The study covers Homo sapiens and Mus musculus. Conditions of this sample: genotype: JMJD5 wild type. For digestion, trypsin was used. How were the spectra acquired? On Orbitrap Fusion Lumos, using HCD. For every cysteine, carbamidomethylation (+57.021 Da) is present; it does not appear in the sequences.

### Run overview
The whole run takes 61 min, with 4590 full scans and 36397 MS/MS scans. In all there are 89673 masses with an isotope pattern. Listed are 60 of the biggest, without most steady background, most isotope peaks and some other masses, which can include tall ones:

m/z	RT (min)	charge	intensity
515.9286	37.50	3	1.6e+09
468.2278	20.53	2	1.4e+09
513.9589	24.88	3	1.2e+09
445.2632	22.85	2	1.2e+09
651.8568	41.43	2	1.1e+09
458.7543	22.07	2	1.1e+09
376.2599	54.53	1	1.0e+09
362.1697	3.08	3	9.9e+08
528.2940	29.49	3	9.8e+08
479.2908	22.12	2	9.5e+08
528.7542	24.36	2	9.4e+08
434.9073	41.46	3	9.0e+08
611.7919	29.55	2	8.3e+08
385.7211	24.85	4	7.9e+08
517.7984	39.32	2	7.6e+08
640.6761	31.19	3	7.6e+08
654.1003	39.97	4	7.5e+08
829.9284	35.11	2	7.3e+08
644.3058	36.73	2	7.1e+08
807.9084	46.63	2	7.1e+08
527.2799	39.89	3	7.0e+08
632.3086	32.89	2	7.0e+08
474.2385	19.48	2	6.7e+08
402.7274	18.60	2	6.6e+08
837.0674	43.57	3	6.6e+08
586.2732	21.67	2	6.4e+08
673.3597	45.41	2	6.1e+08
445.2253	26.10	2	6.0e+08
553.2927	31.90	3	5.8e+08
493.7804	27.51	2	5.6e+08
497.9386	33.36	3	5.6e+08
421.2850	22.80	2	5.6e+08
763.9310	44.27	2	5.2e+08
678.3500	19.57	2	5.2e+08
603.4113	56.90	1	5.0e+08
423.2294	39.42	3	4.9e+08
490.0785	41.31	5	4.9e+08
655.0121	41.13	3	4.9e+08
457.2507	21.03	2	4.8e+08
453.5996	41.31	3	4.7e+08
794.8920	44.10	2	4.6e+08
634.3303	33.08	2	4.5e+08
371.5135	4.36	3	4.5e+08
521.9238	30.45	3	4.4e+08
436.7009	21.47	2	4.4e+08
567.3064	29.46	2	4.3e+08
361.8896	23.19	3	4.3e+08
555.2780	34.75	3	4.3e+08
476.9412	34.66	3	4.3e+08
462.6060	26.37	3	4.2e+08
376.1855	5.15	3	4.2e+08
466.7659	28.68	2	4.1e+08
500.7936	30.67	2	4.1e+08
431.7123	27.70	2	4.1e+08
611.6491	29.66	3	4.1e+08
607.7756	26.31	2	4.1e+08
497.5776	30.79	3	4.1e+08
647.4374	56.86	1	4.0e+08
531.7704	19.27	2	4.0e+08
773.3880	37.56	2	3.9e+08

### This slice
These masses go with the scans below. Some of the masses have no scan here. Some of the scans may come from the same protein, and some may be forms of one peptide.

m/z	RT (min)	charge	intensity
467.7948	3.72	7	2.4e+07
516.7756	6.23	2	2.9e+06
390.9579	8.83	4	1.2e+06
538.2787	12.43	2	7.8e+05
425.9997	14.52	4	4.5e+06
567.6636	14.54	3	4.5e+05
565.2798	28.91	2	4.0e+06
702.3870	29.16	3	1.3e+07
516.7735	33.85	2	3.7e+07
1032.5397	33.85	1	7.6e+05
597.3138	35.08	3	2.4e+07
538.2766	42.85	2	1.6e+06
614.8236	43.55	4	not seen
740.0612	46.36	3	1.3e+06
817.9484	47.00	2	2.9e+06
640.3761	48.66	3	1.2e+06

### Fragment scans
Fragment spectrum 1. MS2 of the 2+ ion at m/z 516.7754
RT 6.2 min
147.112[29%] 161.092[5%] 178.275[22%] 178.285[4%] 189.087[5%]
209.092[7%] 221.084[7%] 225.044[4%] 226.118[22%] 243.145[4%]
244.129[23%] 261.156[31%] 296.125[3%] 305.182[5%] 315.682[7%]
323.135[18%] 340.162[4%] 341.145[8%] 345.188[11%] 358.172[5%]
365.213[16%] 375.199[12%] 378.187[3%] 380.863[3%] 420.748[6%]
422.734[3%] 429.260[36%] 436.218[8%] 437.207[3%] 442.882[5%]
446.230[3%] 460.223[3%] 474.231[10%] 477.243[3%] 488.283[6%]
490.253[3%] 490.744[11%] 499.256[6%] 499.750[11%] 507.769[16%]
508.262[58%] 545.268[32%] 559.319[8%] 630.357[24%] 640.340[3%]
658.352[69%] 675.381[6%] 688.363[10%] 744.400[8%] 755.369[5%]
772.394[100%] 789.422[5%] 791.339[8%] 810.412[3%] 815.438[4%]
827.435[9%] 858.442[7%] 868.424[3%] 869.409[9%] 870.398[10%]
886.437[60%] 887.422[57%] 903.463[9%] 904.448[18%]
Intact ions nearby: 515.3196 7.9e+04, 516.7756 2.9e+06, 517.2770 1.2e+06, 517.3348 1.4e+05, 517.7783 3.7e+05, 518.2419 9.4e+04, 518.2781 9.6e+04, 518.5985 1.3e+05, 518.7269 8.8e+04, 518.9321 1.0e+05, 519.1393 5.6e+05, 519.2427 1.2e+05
Interpretation: STREALNNK
Probability correct: 99%
Protein: THO complex subunit 1 (THOC1, Q96FV9)
Ion assignments:
147.112[29%][y1] 161.092[5%][a2] 178.275[22%][?] 178.285[4%][?] 189.087[5%][b2]
209.092[7%][?] 221.084[7%][?] 225.044[4%][?] 226.118[22%][?] 243.145[4%][y2-H2O]
244.129[23%][y2-NH3] 261.156[31%][y2] 296.125[3%][?] 305.182[5%][?] 315.682[7%][?]
323.135[18%][?] 340.162[4%][?] 341.145[8%][?] 345.188[11%][b3] 358.172[5%][y3-NH3]
365.213[16%][?] 375.199[12%][y3] 378.187[3%][b7-NH3(2+)] 380.863[3%][?] 420.748[6%][?]
422.734[3%][y7(2+)] 429.260[36%][?] 436.218[8%][?] 437.207[3%][?] 442.882[5%][?]
446.230[3%][?] 460.223[3%][?] 474.231[10%][b4] 477.243[3%][?] 488.283[6%][y4]
490.253[3%][?] 490.744[11%][?] 499.256[6%][?] 499.750[11%][?] 507.769[16%][precursor-H2O(2+)]
508.262[58%][precursor-NH3(2+)] 545.268[32%][b5] 559.319[8%][y5] 630.357[24%][a6] 640.340[3%][b6-H2O]
658.352[69%][b6] 675.381[6%][?] 688.363[10%][y6] 744.400[8%][a7] 755.369[5%][b7-NH3]
772.394[100%][b7] 789.422[5%][?] 791.339[8%][?] 810.412[3%][?] 815.438[4%][?]
827.435[9%][y7-NH3] 858.442[7%][a8] 868.424[3%][b8-H2O] 869.409[9%][b8-NH3] 870.398[10%][?]
886.437[60%][b8] 887.422[57%][?] 903.463[9%][?] 904.448[18%][?]

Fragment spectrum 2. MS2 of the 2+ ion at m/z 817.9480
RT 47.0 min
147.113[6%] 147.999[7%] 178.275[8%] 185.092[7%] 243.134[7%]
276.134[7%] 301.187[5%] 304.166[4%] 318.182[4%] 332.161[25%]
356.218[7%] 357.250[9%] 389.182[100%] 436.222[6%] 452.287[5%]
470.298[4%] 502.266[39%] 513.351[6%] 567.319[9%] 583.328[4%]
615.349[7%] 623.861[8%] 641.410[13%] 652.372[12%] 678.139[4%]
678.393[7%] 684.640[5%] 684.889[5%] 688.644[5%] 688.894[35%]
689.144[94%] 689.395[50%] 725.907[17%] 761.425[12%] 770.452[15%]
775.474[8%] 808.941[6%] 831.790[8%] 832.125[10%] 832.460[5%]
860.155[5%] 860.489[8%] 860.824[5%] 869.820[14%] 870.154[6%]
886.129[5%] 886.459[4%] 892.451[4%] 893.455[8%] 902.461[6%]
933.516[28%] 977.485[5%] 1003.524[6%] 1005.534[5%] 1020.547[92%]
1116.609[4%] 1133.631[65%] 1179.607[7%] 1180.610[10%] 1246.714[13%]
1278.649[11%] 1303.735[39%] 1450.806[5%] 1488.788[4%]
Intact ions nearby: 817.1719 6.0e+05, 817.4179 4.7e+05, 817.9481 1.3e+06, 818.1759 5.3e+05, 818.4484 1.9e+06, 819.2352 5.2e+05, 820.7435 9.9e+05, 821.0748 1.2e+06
Interpretation: [+42.0106]-AAFGLLSYEQRPLK
Probability correct: 99%
Protein: Mediator of RNA polymerase II transcription subunit 12-like protein (MED12L, Q86YW9)
Ion assignments:
147.113[6%][y1] 147.999[7%][?] 178.275[8%][?] 185.092[7%][b2] 243.134[7%][?]
276.134[7%][internal AFG] 301.187[5%][?] 304.166[4%][a3] 318.182[4%][internal FGL] 332.161[25%][b3]
356.218[7%][?] 357.250[9%][y3] 389.182[100%][b4] 436.222[6%][?] 452.287[5%][?]
470.298[4%][?] 502.266[39%][b5] 513.351[6%][y4] 567.319[9%][y9(2+)] 583.328[4%][?]
615.349[7%][b6] 623.861[8%][y10(2+)] 641.410[13%][y5] 652.372[12%][y11(2+)] 678.139[4%][?]
678.393[7%][?] 684.640[5%][?] 684.889[5%][?] 688.644[5%][?] 688.894[35%][?]
689.144[94%][?] 689.395[50%][?] 725.907[17%][y12(2+)] 761.425[12%][y13(2+)] 770.452[15%][y6]
775.474[8%][?] 808.941[6%][precursor-H2O(2+)] 831.790[8%][?] 832.125[10%][?] 832.460[5%][?]
860.155[5%][?] 860.489[8%][?] 860.824[5%][?] 869.820[14%][?] 870.154[6%][?]
886.129[5%][?] 886.459[4%][?] 892.451[4%][?] 893.455[8%][?] 902.461[6%][?]
933.516[28%][y7] 977.485[5%][?] 1003.524[6%][y8-NH3] 1005.534[5%][?] 1020.547[92%][y8]
1116.609[4%][y9-NH3] 1133.631[65%][y9] 1179.607[7%][?] 1180.610[10%][?] 1246.714[13%][y10]
1278.649[11%][b11] 1303.735[39%][y11] 1450.806[5%][y12] 1488.788[4%][b13]

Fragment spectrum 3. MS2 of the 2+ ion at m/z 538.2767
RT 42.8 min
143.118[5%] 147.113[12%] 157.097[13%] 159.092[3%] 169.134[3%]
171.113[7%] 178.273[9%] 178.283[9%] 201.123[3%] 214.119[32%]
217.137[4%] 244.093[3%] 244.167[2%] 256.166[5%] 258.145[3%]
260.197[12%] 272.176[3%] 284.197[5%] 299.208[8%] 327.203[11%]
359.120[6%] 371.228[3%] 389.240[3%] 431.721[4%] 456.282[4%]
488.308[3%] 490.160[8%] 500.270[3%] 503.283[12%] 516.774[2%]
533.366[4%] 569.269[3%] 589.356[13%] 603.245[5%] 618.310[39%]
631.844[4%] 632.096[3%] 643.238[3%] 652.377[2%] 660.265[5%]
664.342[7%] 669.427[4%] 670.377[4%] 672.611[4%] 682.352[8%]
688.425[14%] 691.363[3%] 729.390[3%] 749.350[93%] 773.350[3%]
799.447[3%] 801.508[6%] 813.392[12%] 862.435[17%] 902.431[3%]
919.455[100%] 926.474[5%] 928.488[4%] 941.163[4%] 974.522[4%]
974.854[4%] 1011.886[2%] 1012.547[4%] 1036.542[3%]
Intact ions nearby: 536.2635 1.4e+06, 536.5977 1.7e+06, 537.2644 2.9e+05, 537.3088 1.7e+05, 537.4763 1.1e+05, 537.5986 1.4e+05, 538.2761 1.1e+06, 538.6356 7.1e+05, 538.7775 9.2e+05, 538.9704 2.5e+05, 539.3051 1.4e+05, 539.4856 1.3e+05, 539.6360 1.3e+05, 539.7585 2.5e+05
Interpretation: [+43.0058]-LGLMDNEIK
Probability correct: 80%
Also possible: something else (confidence 20%)
Protein: Tumor necrosis factor receptor superfamily member 10B (TNFRSF10B, O14763), if the peptide is right
Ion assignments:
143.118[5%][internal GL-CO] 147.113[12%][y1] 157.097[13%][b1] 159.092[3%][?] 169.134[3%][?]
171.113[7%][internal GL] 178.273[9%][?] 178.283[9%][?] 201.123[3%][?] 214.119[32%][b2]
217.137[4%][?] 244.093[3%][internal NE] 244.167[2%][?] 256.166[5%][?] 258.145[3%][?]
260.197[12%][y2] 272.176[3%][?] 284.197[5%][?] 299.208[8%][a3] 327.203[11%][b3]
359.120[6%][internal DNE] 371.228[3%][y3-H2O] 389.240[3%][y3] 431.721[4%][y7(2+)] 456.282[4%][?]
488.308[3%][?] 490.160[8%][internal MDNE] 500.270[3%][?] 503.283[12%][y4] 516.774[2%][?]
533.366[4%][?] 569.269[3%][?] 589.356[13%][?] 603.245[5%][?] 618.310[39%][y5]
631.844[4%][?] 632.096[3%][?] 643.238[3%][?] 652.377[2%][?] 660.265[5%][?]
664.342[7%][?] 669.427[4%][?] 670.377[4%][?] 672.611[4%][?] 682.352[8%][?]
688.425[14%][?] 691.363[3%][?] 729.390[3%][?] 749.350[93%][y6] 773.350[3%][?]
799.447[3%][?] 801.508[6%][?] 813.392[12%][?] 862.435[17%][y7] 902.431[3%][y8-NH3]
919.455[100%][y8] 926.474[5%][?] 928.488[4%][?] 941.163[4%][?] 974.522[4%][?]
974.854[4%][?] 1011.886[2%][?] 1012.547[4%][?] 1036.542[3%][?]

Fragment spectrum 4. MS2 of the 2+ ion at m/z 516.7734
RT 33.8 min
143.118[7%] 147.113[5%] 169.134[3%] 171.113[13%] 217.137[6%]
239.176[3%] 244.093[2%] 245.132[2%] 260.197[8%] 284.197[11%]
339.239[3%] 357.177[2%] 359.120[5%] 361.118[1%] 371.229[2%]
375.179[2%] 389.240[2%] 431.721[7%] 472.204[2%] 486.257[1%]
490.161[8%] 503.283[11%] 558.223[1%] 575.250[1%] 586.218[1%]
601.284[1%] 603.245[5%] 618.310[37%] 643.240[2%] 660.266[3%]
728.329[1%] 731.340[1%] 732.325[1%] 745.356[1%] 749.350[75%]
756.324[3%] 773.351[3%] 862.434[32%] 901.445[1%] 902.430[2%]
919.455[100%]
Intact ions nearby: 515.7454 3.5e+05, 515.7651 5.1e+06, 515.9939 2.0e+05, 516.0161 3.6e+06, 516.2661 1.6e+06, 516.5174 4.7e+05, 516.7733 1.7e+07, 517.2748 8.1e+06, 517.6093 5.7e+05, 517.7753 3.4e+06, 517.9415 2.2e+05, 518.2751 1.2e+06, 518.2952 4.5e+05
Interpretation: LGLMDNEIK
Probability correct: 99%
Protein: Tumor necrosis factor receptor superfamily member 10B (TNFRSF10B, O14763)
Ion assignments:
143.118[7%][a2] 147.113[5%][y1] 169.134[3%][?] 171.113[13%][b2] 217.137[6%][internal LM-CO]
239.176[3%][?] 244.093[2%][internal NE] 245.132[2%][internal LM] 260.197[8%][y2] 284.197[11%][b3]
339.239[3%][?] 357.177[2%][internal NEI] 359.120[5%][internal DNE] 361.118[1%][internal MDN] 371.229[2%][y3-H2O]
375.179[2%][y6(2+)] 389.240[2%][y3] 431.721[7%][y7(2+)] 472.204[2%][internal DNEI] 486.257[1%][y4-NH3]
490.161[8%][internal MDNE] 503.283[11%][y4] 558.223[1%][?] 575.250[1%][?] 586.218[1%][?]
601.284[1%][y5-NH3] 603.245[5%][?] 618.310[37%][y5] 643.240[2%][?] 660.266[3%][?]
728.329[1%][?] 731.340[1%][y6-H2O] 732.325[1%][y6-NH3] 745.356[1%][a7] 749.350[75%][y6]
756.324[3%][b7-NH3] 773.351[3%][b7] 862.434[32%][y7] 901.445[1%][y8-H2O] 902.430[2%][y8-NH3]
919.455[100%][y8]

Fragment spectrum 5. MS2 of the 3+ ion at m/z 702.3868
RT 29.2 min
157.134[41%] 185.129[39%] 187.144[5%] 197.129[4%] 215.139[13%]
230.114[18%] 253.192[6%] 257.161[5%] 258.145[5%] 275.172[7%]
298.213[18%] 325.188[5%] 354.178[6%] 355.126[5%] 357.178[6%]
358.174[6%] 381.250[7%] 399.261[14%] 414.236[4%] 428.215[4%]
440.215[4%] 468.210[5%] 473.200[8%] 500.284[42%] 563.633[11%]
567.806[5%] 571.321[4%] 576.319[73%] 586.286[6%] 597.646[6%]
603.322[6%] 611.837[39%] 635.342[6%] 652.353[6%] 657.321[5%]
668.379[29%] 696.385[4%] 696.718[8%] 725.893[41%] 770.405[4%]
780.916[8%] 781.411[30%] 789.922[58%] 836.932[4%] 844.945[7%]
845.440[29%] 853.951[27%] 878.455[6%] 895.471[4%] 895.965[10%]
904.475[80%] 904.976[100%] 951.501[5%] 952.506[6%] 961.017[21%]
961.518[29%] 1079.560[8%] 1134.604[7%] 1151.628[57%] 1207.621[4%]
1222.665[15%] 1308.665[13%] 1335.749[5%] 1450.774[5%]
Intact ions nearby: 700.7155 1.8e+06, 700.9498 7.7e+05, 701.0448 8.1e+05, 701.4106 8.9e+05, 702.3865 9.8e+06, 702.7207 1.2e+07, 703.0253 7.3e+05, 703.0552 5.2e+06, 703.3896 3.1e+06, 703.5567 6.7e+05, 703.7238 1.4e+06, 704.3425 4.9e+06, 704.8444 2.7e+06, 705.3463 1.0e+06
Interpretation: ALITQQDLAPQQRAAPQQK
Probability correct: 99%
Protein: Tumor necrosis factor receptor superfamily member 10B (TNFRSF10B, O14763)
Ion assignments:
157.134[41%][a2] 185.129[39%][b2] 187.144[5%][internal IT-CO] 197.129[4%][internal IT-H2O] 215.139[13%][internal IT]
230.114[18%][internal TQ] 253.192[6%][?] 257.161[5%][y2-H2O] 258.145[5%][y2-NH3] 275.172[7%][y2]
298.213[18%][b3] 325.188[5%][?] 354.178[6%][internal PQQ] 355.126[5%][?] 357.178[6%][internal QDL]
358.174[6%][internal TQQ] 381.250[7%][b4-H2O] 399.261[14%][b4] 414.236[4%][?] 428.215[4%][internal QDLA]
440.215[4%][?] 468.210[5%][?] 473.200[8%][internal TQQD] 500.284[42%][y4] 563.633[11%][?]
567.806[5%][y10-NH3(2+)] 571.321[4%][y5] 576.319[73%][y10(2+)] 586.286[6%][?] 597.646[6%][?]
603.322[6%][y11-NH3(2+)] 611.837[39%][y11(2+)] 635.342[6%][?] 652.353[6%][internal PQQRAA] 657.321[5%][?]
668.379[29%][y12(2+)] 696.385[4%][precursor-H2O(3+)] 696.718[8%][precursor-NH3(3+)] 725.893[41%][y13(2+)] 770.405[4%][b7]
780.916[8%][y14-H2O(2+)] 781.411[30%][y14-NH3(2+)] 789.922[58%][y14(2+)] 836.932[4%][?] 844.945[7%][y15-H2O(2+)]
845.440[29%][y15-NH3(2+)] 853.951[27%][y15(2+)] 878.455[6%][?] 895.471[4%][y16-H2O(2+)] 895.965[10%][y16-NH3(2+)]
904.475[80%][y16(2+)] 904.976[100%][y16(2+)+i] 951.501[5%][?] 952.506[6%][y17-NH3(2+)] 961.017[21%][y17(2+)]
961.518[29%][y17(2+)+i] 1079.560[8%][?] 1134.604[7%][y10-NH3] 1151.628[57%][y10] 1207.621[4%][?]
1222.665[15%][y11] 1308.665[13%][?] 1335.749[5%][y12] 1450.774[5%][y13]

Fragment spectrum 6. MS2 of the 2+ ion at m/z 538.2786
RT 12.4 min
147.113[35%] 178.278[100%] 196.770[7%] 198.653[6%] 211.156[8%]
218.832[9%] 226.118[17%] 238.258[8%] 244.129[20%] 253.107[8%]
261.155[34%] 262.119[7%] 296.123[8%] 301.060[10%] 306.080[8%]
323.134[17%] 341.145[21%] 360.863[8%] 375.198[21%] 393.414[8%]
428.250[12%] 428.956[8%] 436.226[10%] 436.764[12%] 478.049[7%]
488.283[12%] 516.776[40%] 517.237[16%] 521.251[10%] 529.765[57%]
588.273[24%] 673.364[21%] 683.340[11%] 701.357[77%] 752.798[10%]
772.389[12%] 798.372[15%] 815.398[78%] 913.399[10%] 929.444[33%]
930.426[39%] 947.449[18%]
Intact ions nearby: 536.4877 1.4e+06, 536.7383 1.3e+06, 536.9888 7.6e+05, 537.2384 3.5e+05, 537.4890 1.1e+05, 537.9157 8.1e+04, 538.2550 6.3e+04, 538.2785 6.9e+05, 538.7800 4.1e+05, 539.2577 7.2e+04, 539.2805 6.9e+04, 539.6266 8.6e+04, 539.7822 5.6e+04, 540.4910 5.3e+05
Compared with scan 1, this peptide measures about 43.01 Da heavier. Recurring here: scan 1's y1, y2, y3 and y4. Moved by the same mass: that scan's b4 to 517.237, b5 to 588.273, b6 to 701.357, b7 to 815.398, b8 to 929.444.
Interpretation: [+43.0058]-STREALNNK
Probability correct: 80%
Also possible: something else (confidence 20%)
Protein: THO complex subunit 1 (THOC1, Q96FV9), if the peptide is right
Ion assignments:
147.113[35%][y1] 178.278[100%][?] 196.770[7%][?] 198.653[6%][?] 211.156[8%][?]
218.832[9%][?] 226.118[17%][?] 238.258[8%][?] 244.129[20%][y2-NH3] 253.107[8%][?]
261.155[34%][y2] 262.119[7%][?] 296.123[8%][?] 301.060[10%][?] 306.080[8%][?]
323.134[17%][?] 341.145[21%][?] 360.863[8%][?] 375.198[21%][y3] 393.414[8%][?]
428.250[12%][?] 428.956[8%][?] 436.226[10%][?] 436.764[12%][?] 478.049[7%][?]
488.283[12%][y4] 516.776[40%][?] 517.237[16%][b4] 521.251[10%][?] 529.765[57%][precursor-NH3(2+)]
588.273[24%][b5] 673.364[21%][a6] 683.340[11%][b6-H2O] 701.357[77%][b6] 752.798[10%][?]
772.389[12%][?] 798.372[15%][b7-NH3] 815.398[78%][b7] 913.399[10%][?] 929.444[33%][b8]
930.426[39%][?] 947.449[18%][?]

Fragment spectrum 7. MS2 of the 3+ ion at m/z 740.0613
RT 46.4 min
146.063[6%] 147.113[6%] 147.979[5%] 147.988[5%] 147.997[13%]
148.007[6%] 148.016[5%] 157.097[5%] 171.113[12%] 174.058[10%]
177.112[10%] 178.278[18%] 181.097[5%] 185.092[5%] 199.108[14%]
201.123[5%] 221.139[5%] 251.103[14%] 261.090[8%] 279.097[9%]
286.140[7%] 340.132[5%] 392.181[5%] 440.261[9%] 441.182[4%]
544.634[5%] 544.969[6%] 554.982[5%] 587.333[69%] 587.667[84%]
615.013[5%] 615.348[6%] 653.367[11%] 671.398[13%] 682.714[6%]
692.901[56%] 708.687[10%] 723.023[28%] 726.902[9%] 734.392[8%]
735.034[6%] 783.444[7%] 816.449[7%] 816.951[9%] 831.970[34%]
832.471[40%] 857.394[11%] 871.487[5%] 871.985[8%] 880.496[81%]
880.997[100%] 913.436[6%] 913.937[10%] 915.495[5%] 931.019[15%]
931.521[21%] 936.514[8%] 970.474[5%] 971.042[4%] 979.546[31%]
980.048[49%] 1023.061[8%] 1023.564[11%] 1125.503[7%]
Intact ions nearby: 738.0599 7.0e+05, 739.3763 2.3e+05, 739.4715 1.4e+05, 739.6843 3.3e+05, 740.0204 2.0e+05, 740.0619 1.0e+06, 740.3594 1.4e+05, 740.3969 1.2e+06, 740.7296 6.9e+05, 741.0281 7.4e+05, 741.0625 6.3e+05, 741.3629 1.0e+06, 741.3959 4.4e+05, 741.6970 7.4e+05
Interpretation: [+42.0106]-MSPTPPLFSLPEARTRFTK
Probability correct: 99%
Protein: THO complex subunit 1 (THOC1, Q96FV9)
Ion assignments:
146.063[6%][a1] 147.113[6%][y1] 147.979[5%][?] 147.988[5%][?] 147.997[13%][?]
148.007[6%][?] 148.016[5%][?] 157.097[5%][?] 171.113[12%][?] 174.058[10%][b1]
177.112[10%][?] 178.278[18%][?] 181.097[5%][?] 185.092[5%][?] 199.108[14%][?]
201.123[5%][?] 221.139[5%][?] 251.103[14%][?] 261.090[8%][b2] 279.097[9%][?]
286.140[7%][internal SPT] 340.132[5%][b3-H2O] 392.181[5%][?] 440.261[9%][y7(2+)] 441.182[4%][b4-H2O]
544.634[5%][?] 544.969[6%][?] 554.982[5%][?] 587.333[69%][?] 587.667[84%][?]
615.013[5%][?] 615.348[6%][?] 653.367[11%][y11(2+)] 671.398[13%][?] 682.714[6%][?]
692.901[56%][?] 708.687[10%][?] 723.023[28%][?] 726.902[9%][y12(2+)] 734.392[8%][precursor-NH3(3+)]
735.034[6%][?] 783.444[7%][y13(2+)] 816.449[7%][?] 816.951[9%][?] 831.970[34%][y14(2+)]
832.471[40%][y14(2+)+i] 857.394[11%][?] 871.487[5%][y15-H2O(2+)] 871.985[8%][y15-NH3(2+)] 880.496[81%][y15(2+)]
880.997[100%][y15(2+)+i] 913.436[6%][?] 913.937[10%][?] 915.495[5%][?] 931.019[15%][y16(2+)]
931.521[21%][y16(2+)+i] 936.514[8%][?] 970.474[5%][?] 971.042[4%][?] 979.546[31%][y17(2+)]
980.048[49%][y17(2+)+i] 1023.061[8%][y18(2+)] 1023.564[11%][y18(2+)+i] 1125.503[7%][?]

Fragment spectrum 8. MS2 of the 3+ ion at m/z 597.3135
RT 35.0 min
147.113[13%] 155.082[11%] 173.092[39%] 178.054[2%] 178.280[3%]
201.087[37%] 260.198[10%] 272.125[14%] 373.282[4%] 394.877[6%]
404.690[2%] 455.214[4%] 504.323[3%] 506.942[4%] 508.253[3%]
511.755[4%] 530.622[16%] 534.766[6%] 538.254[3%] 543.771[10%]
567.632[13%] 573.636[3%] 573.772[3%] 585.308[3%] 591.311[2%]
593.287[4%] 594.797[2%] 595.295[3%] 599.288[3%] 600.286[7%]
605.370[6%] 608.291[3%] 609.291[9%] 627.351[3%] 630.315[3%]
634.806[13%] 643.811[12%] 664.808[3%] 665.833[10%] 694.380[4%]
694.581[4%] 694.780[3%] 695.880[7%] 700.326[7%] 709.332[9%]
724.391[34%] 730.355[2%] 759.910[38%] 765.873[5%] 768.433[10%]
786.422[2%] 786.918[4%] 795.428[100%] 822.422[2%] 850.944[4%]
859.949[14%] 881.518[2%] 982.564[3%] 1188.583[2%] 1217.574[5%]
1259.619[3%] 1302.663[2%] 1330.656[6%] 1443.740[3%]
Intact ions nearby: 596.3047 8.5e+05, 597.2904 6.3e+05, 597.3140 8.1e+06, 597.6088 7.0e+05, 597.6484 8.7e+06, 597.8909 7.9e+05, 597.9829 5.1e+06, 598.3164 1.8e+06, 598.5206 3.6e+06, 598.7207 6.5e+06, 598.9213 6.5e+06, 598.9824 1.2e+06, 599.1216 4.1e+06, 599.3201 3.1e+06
Interpretation: AEAAGHRDTLYTMLIK
Probability correct: 99%
Protein: Tumor necrosis factor receptor superfamily member 10B (TNFRSF10B, O14763)
Ion assignments:
147.113[13%][y1] 155.082[11%][?] 173.092[39%][a2] 178.054[2%][?] 178.280[3%][?]
201.087[37%][b2] 260.198[10%][y2] 272.125[14%][b3] 373.282[4%][y3] 394.877[6%][?]
404.690[2%][b8(2+)] 455.214[4%][b9(2+)] 504.323[3%][y4] 506.942[4%][y13(3+)] 508.253[3%][?]
511.755[4%][b10(2+)] 530.622[16%][y14(3+)] 534.766[6%][?] 538.254[3%][?] 543.771[10%][?]
567.632[13%][?] 573.636[3%][y15(3+)] 573.772[3%][?] 585.308[3%][?] 591.311[2%][precursor-H2O(3+)]
593.287[4%][b11(2+)] 594.797[2%][?] 595.295[3%][?] 599.288[3%][?] 600.286[7%][?]
605.370[6%][y5] 608.291[3%][?] 609.291[9%][?] 627.351[3%][y10(2+)] 630.315[3%][?]
634.806[13%][b12-H2O(2+)] 643.811[12%][b12(2+)] 664.808[3%][?] 665.833[10%][?] 694.380[4%][?]
694.581[4%][?] 694.780[3%][?] 695.880[7%][y11(2+)] 700.326[7%][b13-H2O(2+)] 709.332[9%][b13(2+)]
724.391[34%][y12(2+)] 730.355[2%][?] 759.910[38%][y13(2+)] 765.873[5%][b14(2+)] 768.433[10%][y6]
786.422[2%][y14-H2O(2+)] 786.918[4%][y14-NH3(2+)] 795.428[100%][y14(2+)] 822.422[2%][b15(2+)] 850.944[4%][y15-H2O(2+)]
859.949[14%][y15(2+)] 881.518[2%][y7] 982.564[3%][y8] 1188.583[2%][?] 1217.574[5%][?]
1259.619[3%][?] 1302.663[2%][?] 1330.656[6%][?] 1443.740[3%][?]

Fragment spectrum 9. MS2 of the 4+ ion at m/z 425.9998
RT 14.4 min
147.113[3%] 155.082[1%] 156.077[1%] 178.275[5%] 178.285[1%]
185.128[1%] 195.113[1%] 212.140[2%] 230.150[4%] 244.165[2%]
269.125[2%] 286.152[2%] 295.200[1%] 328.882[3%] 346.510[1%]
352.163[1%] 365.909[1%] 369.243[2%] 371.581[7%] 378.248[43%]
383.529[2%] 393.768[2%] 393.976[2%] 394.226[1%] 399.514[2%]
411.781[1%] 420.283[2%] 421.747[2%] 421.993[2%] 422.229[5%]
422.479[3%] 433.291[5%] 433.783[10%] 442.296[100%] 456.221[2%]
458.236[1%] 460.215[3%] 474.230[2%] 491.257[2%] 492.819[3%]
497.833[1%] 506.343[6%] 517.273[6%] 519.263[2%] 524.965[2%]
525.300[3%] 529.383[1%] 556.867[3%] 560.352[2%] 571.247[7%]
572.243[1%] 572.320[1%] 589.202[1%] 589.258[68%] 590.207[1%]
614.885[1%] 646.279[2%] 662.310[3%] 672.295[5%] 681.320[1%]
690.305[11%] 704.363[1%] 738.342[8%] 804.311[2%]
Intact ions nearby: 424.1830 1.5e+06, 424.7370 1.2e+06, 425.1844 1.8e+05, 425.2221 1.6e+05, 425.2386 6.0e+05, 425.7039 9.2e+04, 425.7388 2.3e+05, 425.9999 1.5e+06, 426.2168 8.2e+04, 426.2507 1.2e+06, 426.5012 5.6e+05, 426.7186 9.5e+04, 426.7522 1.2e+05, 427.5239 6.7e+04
Interpretation: ERTSDTKPTRIIRK
Probability correct: 99%
Protein: THO complex subunit 1 (THOC1, Q96FV9)
Ion assignments:
147.113[3%][y1] 155.082[1%][?] 156.077[1%][?] 178.275[5%][?] 178.285[1%][?]
185.128[1%][?] 195.113[1%][?] 212.140[2%][internal TK-H2O] 230.150[4%][internal TK] 244.165[2%][?]
269.125[2%][b2-NH3] 286.152[2%][b2] 295.200[1%][y7(3+)] 328.882[3%][?] 346.510[1%][?]
352.163[1%][?] 365.909[1%][?] 369.243[2%][?] 371.581[7%][y9(3+)] 378.248[43%][?]
383.529[2%][?] 393.768[2%][y6(2+)] 393.976[2%][?] 394.226[1%][?] 399.514[2%][?]
411.781[1%][?] 420.283[2%][?] 421.747[2%][precursor-NH3(4+)] 421.993[2%][?] 422.229[5%][?]
422.479[3%][?] 433.291[5%][y7-H2O(2+)] 433.783[10%][y7-NH3(2+)] 442.296[100%][y7(2+)] 456.221[2%][b4-H2O]
458.236[1%][b8(2+)] 460.215[3%][internal RTSD] 474.230[2%][b4] 491.257[2%][?] 492.819[3%][?]
497.833[1%][y8-NH3(2+)] 506.343[6%][y8(2+)] 517.273[6%][?] 519.263[2%][?] 524.965[2%][?]
525.300[3%][?] 529.383[1%][y4] 556.867[3%][y9(2+)] 560.352[2%][?] 571.247[7%][b5-H2O]
572.243[1%][?] 572.320[1%][?] 589.202[1%][?] 589.258[68%][b5] 590.207[1%][?]
614.885[1%][?] 646.279[2%][?] 662.310[3%][a6] 672.295[5%][b6-H2O] 681.320[1%][?]
690.305[11%][b6] 704.363[1%][?] 738.342[8%][?] 804.311[2%][?]

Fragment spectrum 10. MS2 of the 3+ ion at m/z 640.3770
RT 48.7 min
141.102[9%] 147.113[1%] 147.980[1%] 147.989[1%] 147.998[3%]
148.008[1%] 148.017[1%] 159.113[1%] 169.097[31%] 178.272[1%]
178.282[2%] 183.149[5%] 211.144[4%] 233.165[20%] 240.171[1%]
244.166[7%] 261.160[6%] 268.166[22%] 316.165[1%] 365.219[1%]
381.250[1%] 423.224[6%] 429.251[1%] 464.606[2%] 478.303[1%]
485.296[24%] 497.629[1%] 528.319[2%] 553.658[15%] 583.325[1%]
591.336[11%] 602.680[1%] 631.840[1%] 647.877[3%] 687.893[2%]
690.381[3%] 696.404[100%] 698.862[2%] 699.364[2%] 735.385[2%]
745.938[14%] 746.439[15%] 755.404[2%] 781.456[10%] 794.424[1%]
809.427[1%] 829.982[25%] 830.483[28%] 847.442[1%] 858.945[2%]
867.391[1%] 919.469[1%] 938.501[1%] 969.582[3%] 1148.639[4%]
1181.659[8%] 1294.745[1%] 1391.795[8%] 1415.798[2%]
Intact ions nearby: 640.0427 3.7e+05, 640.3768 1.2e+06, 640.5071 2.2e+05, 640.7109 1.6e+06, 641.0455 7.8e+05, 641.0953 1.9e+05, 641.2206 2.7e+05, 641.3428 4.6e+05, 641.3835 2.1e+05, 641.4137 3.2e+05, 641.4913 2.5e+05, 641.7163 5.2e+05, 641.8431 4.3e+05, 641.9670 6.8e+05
Interpretation: LFPAVPLPDIRSLQQPK
Probability correct: 99%
Protein: Meiosis regulator and mRNA stability factor 1 (MARF1, Q9Y4F3)
Ion assignments:
141.102[9%][internal PA-CO] 147.113[1%][y1] 147.980[1%][?] 147.989[1%][?] 147.998[3%][?]
148.008[1%][?] 148.017[1%][?] 159.113[1%][?] 169.097[31%][internal PA] 178.272[1%][?]
178.282[2%][?] 183.149[5%][internal PL-CO] 211.144[4%][internal PL] 233.165[20%][a2] 240.171[1%][?]
244.166[7%][y2] 261.160[6%][b2] 268.166[22%][internal PAV] 316.165[1%][internal FPA] 365.219[1%][internal PAVP]
381.250[1%][internal AVPL] 423.224[6%][internal PLPD] 429.251[1%][b4] 464.606[2%][?] 478.303[1%][internal PAVPL]
485.296[24%][y8(2+)] 497.629[1%][?] 528.319[2%][b5] 553.658[15%][y15(3+)] 583.325[1%][?]
591.336[11%][y10(2+)] 602.680[1%][y16(3+)] 631.840[1%][?] 647.877[3%][y11(2+)] 687.893[2%][y12-NH3(2+)]
690.381[3%][?] 696.404[100%][y12(2+)] 698.862[2%][?] 699.364[2%][?] 735.385[2%][?]
745.938[14%][y13(2+)] 746.439[15%][y13(2+)+i] 755.404[2%][?] 781.456[10%][y14(2+)] 794.424[1%][?]
809.427[1%][?] 829.982[25%][y15(2+)] 830.483[28%][y15(2+)+i] 847.442[1%][?] 858.945[2%][?]
867.391[1%][?] 919.469[1%][?] 938.501[1%][?] 969.582[3%][y8] 1148.639[4%][?]
1181.659[8%][y10] 1294.745[1%][y11] 1391.795[8%][y12] 1415.798[2%][?]

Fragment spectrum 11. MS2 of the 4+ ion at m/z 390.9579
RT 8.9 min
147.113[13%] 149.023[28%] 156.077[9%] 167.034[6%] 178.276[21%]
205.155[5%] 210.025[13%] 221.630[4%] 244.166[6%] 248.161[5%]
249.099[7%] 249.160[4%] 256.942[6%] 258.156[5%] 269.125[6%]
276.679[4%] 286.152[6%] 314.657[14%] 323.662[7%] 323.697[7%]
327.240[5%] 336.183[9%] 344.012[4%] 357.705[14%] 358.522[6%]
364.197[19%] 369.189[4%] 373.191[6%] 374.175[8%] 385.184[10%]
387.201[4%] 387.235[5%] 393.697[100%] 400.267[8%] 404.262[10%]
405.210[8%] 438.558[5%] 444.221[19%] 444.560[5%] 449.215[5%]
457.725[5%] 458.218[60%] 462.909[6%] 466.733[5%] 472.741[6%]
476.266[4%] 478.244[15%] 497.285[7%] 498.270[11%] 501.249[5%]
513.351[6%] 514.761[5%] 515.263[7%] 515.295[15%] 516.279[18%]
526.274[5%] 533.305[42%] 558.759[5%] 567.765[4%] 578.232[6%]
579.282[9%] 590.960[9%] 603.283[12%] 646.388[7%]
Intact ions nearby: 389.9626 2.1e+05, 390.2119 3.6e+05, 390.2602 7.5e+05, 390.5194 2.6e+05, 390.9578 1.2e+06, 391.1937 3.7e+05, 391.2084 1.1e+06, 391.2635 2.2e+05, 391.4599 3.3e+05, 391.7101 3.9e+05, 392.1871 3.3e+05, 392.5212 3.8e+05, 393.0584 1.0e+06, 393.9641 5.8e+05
Interpretation: RERTQDEIERTK
Probability correct: 99%
Protein: Meiosis regulator and mRNA stability factor 1 (MARF1, Q9Y4F3)
Ion assignments:
147.113[13%][y1] 149.023[28%][?] 156.077[9%][?] 167.034[6%][?] 178.276[21%][?]
205.155[5%][?] 210.025[13%][?] 221.630[4%][b3(2+)] 244.166[6%][?] 248.161[5%][y2]
249.099[7%][?] 249.160[4%][?] 256.942[6%][?] 258.156[5%][a2] 269.125[6%][b2-NH3]
276.679[4%][?] 286.152[6%][b2] 314.657[14%][?] 323.662[7%][?] 323.697[7%][y5(2+)]
327.240[5%][?] 336.183[9%][b5(2+)] 344.012[4%][?] 357.705[14%][?] 358.522[6%][?]
364.197[19%][?] 369.189[4%][internal ERT-H2O] 373.191[6%][?] 374.175[8%][?] 385.184[10%][b6-NH3(2+)]
387.201[4%][internal ERT] 387.235[5%][y3-NH3] 393.697[100%][b6(2+)] 400.267[8%][?] 404.262[10%][y3]
405.210[8%][?] 438.558[5%][b10(3+)] 444.221[19%][?] 444.560[5%][?] 449.215[5%][b7-H2O(2+)]
457.725[5%][?] 458.218[60%][b7(2+)] 462.909[6%][?] 466.733[5%][?] 472.741[6%][?]
476.266[4%][?] 478.244[15%][?] 497.285[7%][?] 498.270[11%][?] 501.249[5%][y8-NH3(2+)]
513.351[6%][?] 514.761[5%][b8(2+)] 515.263[7%][b8(2+)+i] 515.295[15%][y4-H2O] 516.279[18%][y4-NH3]
526.274[5%][b4-NH3] 533.305[42%][y4] 558.759[5%][?] 567.765[4%][?] 578.232[6%][?]
579.282[9%][b9(2+)] 590.960[9%][?] 603.283[12%][?] 646.388[7%][y5]

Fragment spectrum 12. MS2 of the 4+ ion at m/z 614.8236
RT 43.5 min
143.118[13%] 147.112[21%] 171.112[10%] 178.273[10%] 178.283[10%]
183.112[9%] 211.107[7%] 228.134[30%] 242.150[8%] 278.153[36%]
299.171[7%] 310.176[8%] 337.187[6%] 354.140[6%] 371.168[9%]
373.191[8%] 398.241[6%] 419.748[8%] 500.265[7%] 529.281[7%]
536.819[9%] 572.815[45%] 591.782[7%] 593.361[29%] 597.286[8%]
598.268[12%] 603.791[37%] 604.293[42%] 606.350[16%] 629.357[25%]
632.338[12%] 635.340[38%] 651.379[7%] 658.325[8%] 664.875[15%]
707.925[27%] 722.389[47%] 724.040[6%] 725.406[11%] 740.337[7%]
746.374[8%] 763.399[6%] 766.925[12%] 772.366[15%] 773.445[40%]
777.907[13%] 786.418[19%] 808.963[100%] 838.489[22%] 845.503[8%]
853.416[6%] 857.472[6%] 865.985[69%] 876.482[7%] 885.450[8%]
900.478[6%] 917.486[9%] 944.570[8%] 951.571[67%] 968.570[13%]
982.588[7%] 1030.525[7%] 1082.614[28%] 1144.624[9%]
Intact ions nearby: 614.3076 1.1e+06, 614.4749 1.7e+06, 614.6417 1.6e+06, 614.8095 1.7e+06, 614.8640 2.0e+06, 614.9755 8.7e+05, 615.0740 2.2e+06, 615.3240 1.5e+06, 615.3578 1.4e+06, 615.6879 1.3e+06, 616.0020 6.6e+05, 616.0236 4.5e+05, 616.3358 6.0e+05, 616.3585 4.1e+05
Interpretation: AVVQMENLQDAIGAVNSLHRYK
Probability correct: 99%
Protein: Meiosis regulator and mRNA stability factor 1 (MARF1, Q9Y4F3)
Ion assignments:
143.118[13%][a2] 147.112[21%][y1] 171.112[10%][b2] 178.273[10%][?] 178.283[10%][?]
183.112[9%][?] 211.107[7%][?] 228.134[30%][?] 242.150[8%][internal AIG] 278.153[36%][?]
299.171[7%][?] 310.176[8%][y2] 337.187[6%][?] 354.140[6%][?] 371.168[9%][?]
373.191[8%][?] 398.241[6%][b4] 419.748[8%][?] 500.265[7%][?] 529.281[7%][b5]
536.819[9%][?] 572.815[45%][y10(2+)] 591.782[7%][?] 593.361[29%][?] 597.286[8%][?]
598.268[12%][?] 603.791[37%][?] 604.293[42%][?] 606.350[16%][?] 629.357[25%][y11(2+)]
632.338[12%][?] 635.340[38%][?] 651.379[7%][?] 658.325[8%][b6] 664.875[15%][y12(2+)]
707.925[27%][?] 722.389[47%][y13(2+)] 724.040[6%][?] 725.406[11%][?] 740.337[7%][?]
746.374[8%][?] 763.399[6%][?] 766.925[12%][?] 772.366[15%][b7] 773.445[40%][?]
777.907[13%][y14-NH3(2+)] 786.418[19%][y14(2+)] 808.963[100%][?] 838.489[22%][?] 845.503[8%][?]
853.416[6%][?] 857.472[6%][?] 865.985[69%][?] 876.482[7%][?] 885.450[8%][b8]
900.478[6%][y7-NH3] 917.486[9%][?] 944.570[8%][?] 951.571[67%][?] 968.570[13%][?]
982.588[7%][?] 1030.525[7%][?] 1082.614[28%][?] 1144.624[9%][y10]
Looks chimeric with: LNAMLRLGVLQPEVYK, 3+, precursor 615.36. Ions: 228.134: b2 | 299.171: b3 | 635.340: y5 | 763.399: y6 | 876.482: y7 | 968.570: b9

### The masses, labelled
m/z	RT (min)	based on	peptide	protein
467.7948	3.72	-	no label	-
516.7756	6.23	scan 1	STREALNNK	THOC1
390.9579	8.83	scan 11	RERTQDEIERTK	MARF1
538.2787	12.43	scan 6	[+43.0058]-STREALNNK (uncertain)	THOC1, if the peptide is right
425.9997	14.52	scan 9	ERTSDTKPTRIIRK	THOC1
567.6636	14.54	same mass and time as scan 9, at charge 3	ERTSDTKPTRIIRK	THOC1
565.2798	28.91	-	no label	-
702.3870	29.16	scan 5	ALITQQDLAPQQRAAPQQK	TNFRSF10B
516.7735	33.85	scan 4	LGLMDNEIK	TNFRSF10B
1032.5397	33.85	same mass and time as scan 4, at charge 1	LGLMDNEIK	TNFRSF10B
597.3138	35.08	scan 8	AEAAGHRDTLYTMLIK	TNFRSF10B
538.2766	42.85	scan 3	[+43.0058]-LGLMDNEIK (uncertain)	TNFRSF10B, if the peptide is right
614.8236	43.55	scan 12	AVVQMENLQDAIGAVNSLHRYK	MARF1
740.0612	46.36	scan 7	[+42.0106]-MSPTPPLFSLPEARTRFTK	THOC1
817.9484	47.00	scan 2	[+42.0106]-AAFGLLSYEQRPLK	MED12L
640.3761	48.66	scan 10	LFPAVPLPDIRSLQQPK	MARF1

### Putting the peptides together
- Scans 1, 7 and 9: 3 peptides of THO complex subunit 1 (THOC1, Q96FV9). These scans cover residues 1-28 and 402-415 of its 657 residues. Scan 6 may belong here too.
- Scans 4, 5 and 8: 3 peptides of Tumor necrosis factor receptor superfamily member 10B (TNFRSF10B, O14763). These scans cover residues 54-72, 361-369 and 373-388 of its 440 residues. Scan 3 may belong here too.
- Scans 10, 11 and 12: 3 peptides of Meiosis regulator and mRNA stability factor 1 (MARF1, Q9Y4F3). These scans cover residues 74-90, 836-857 and 1250-1261 of its 1742 residues.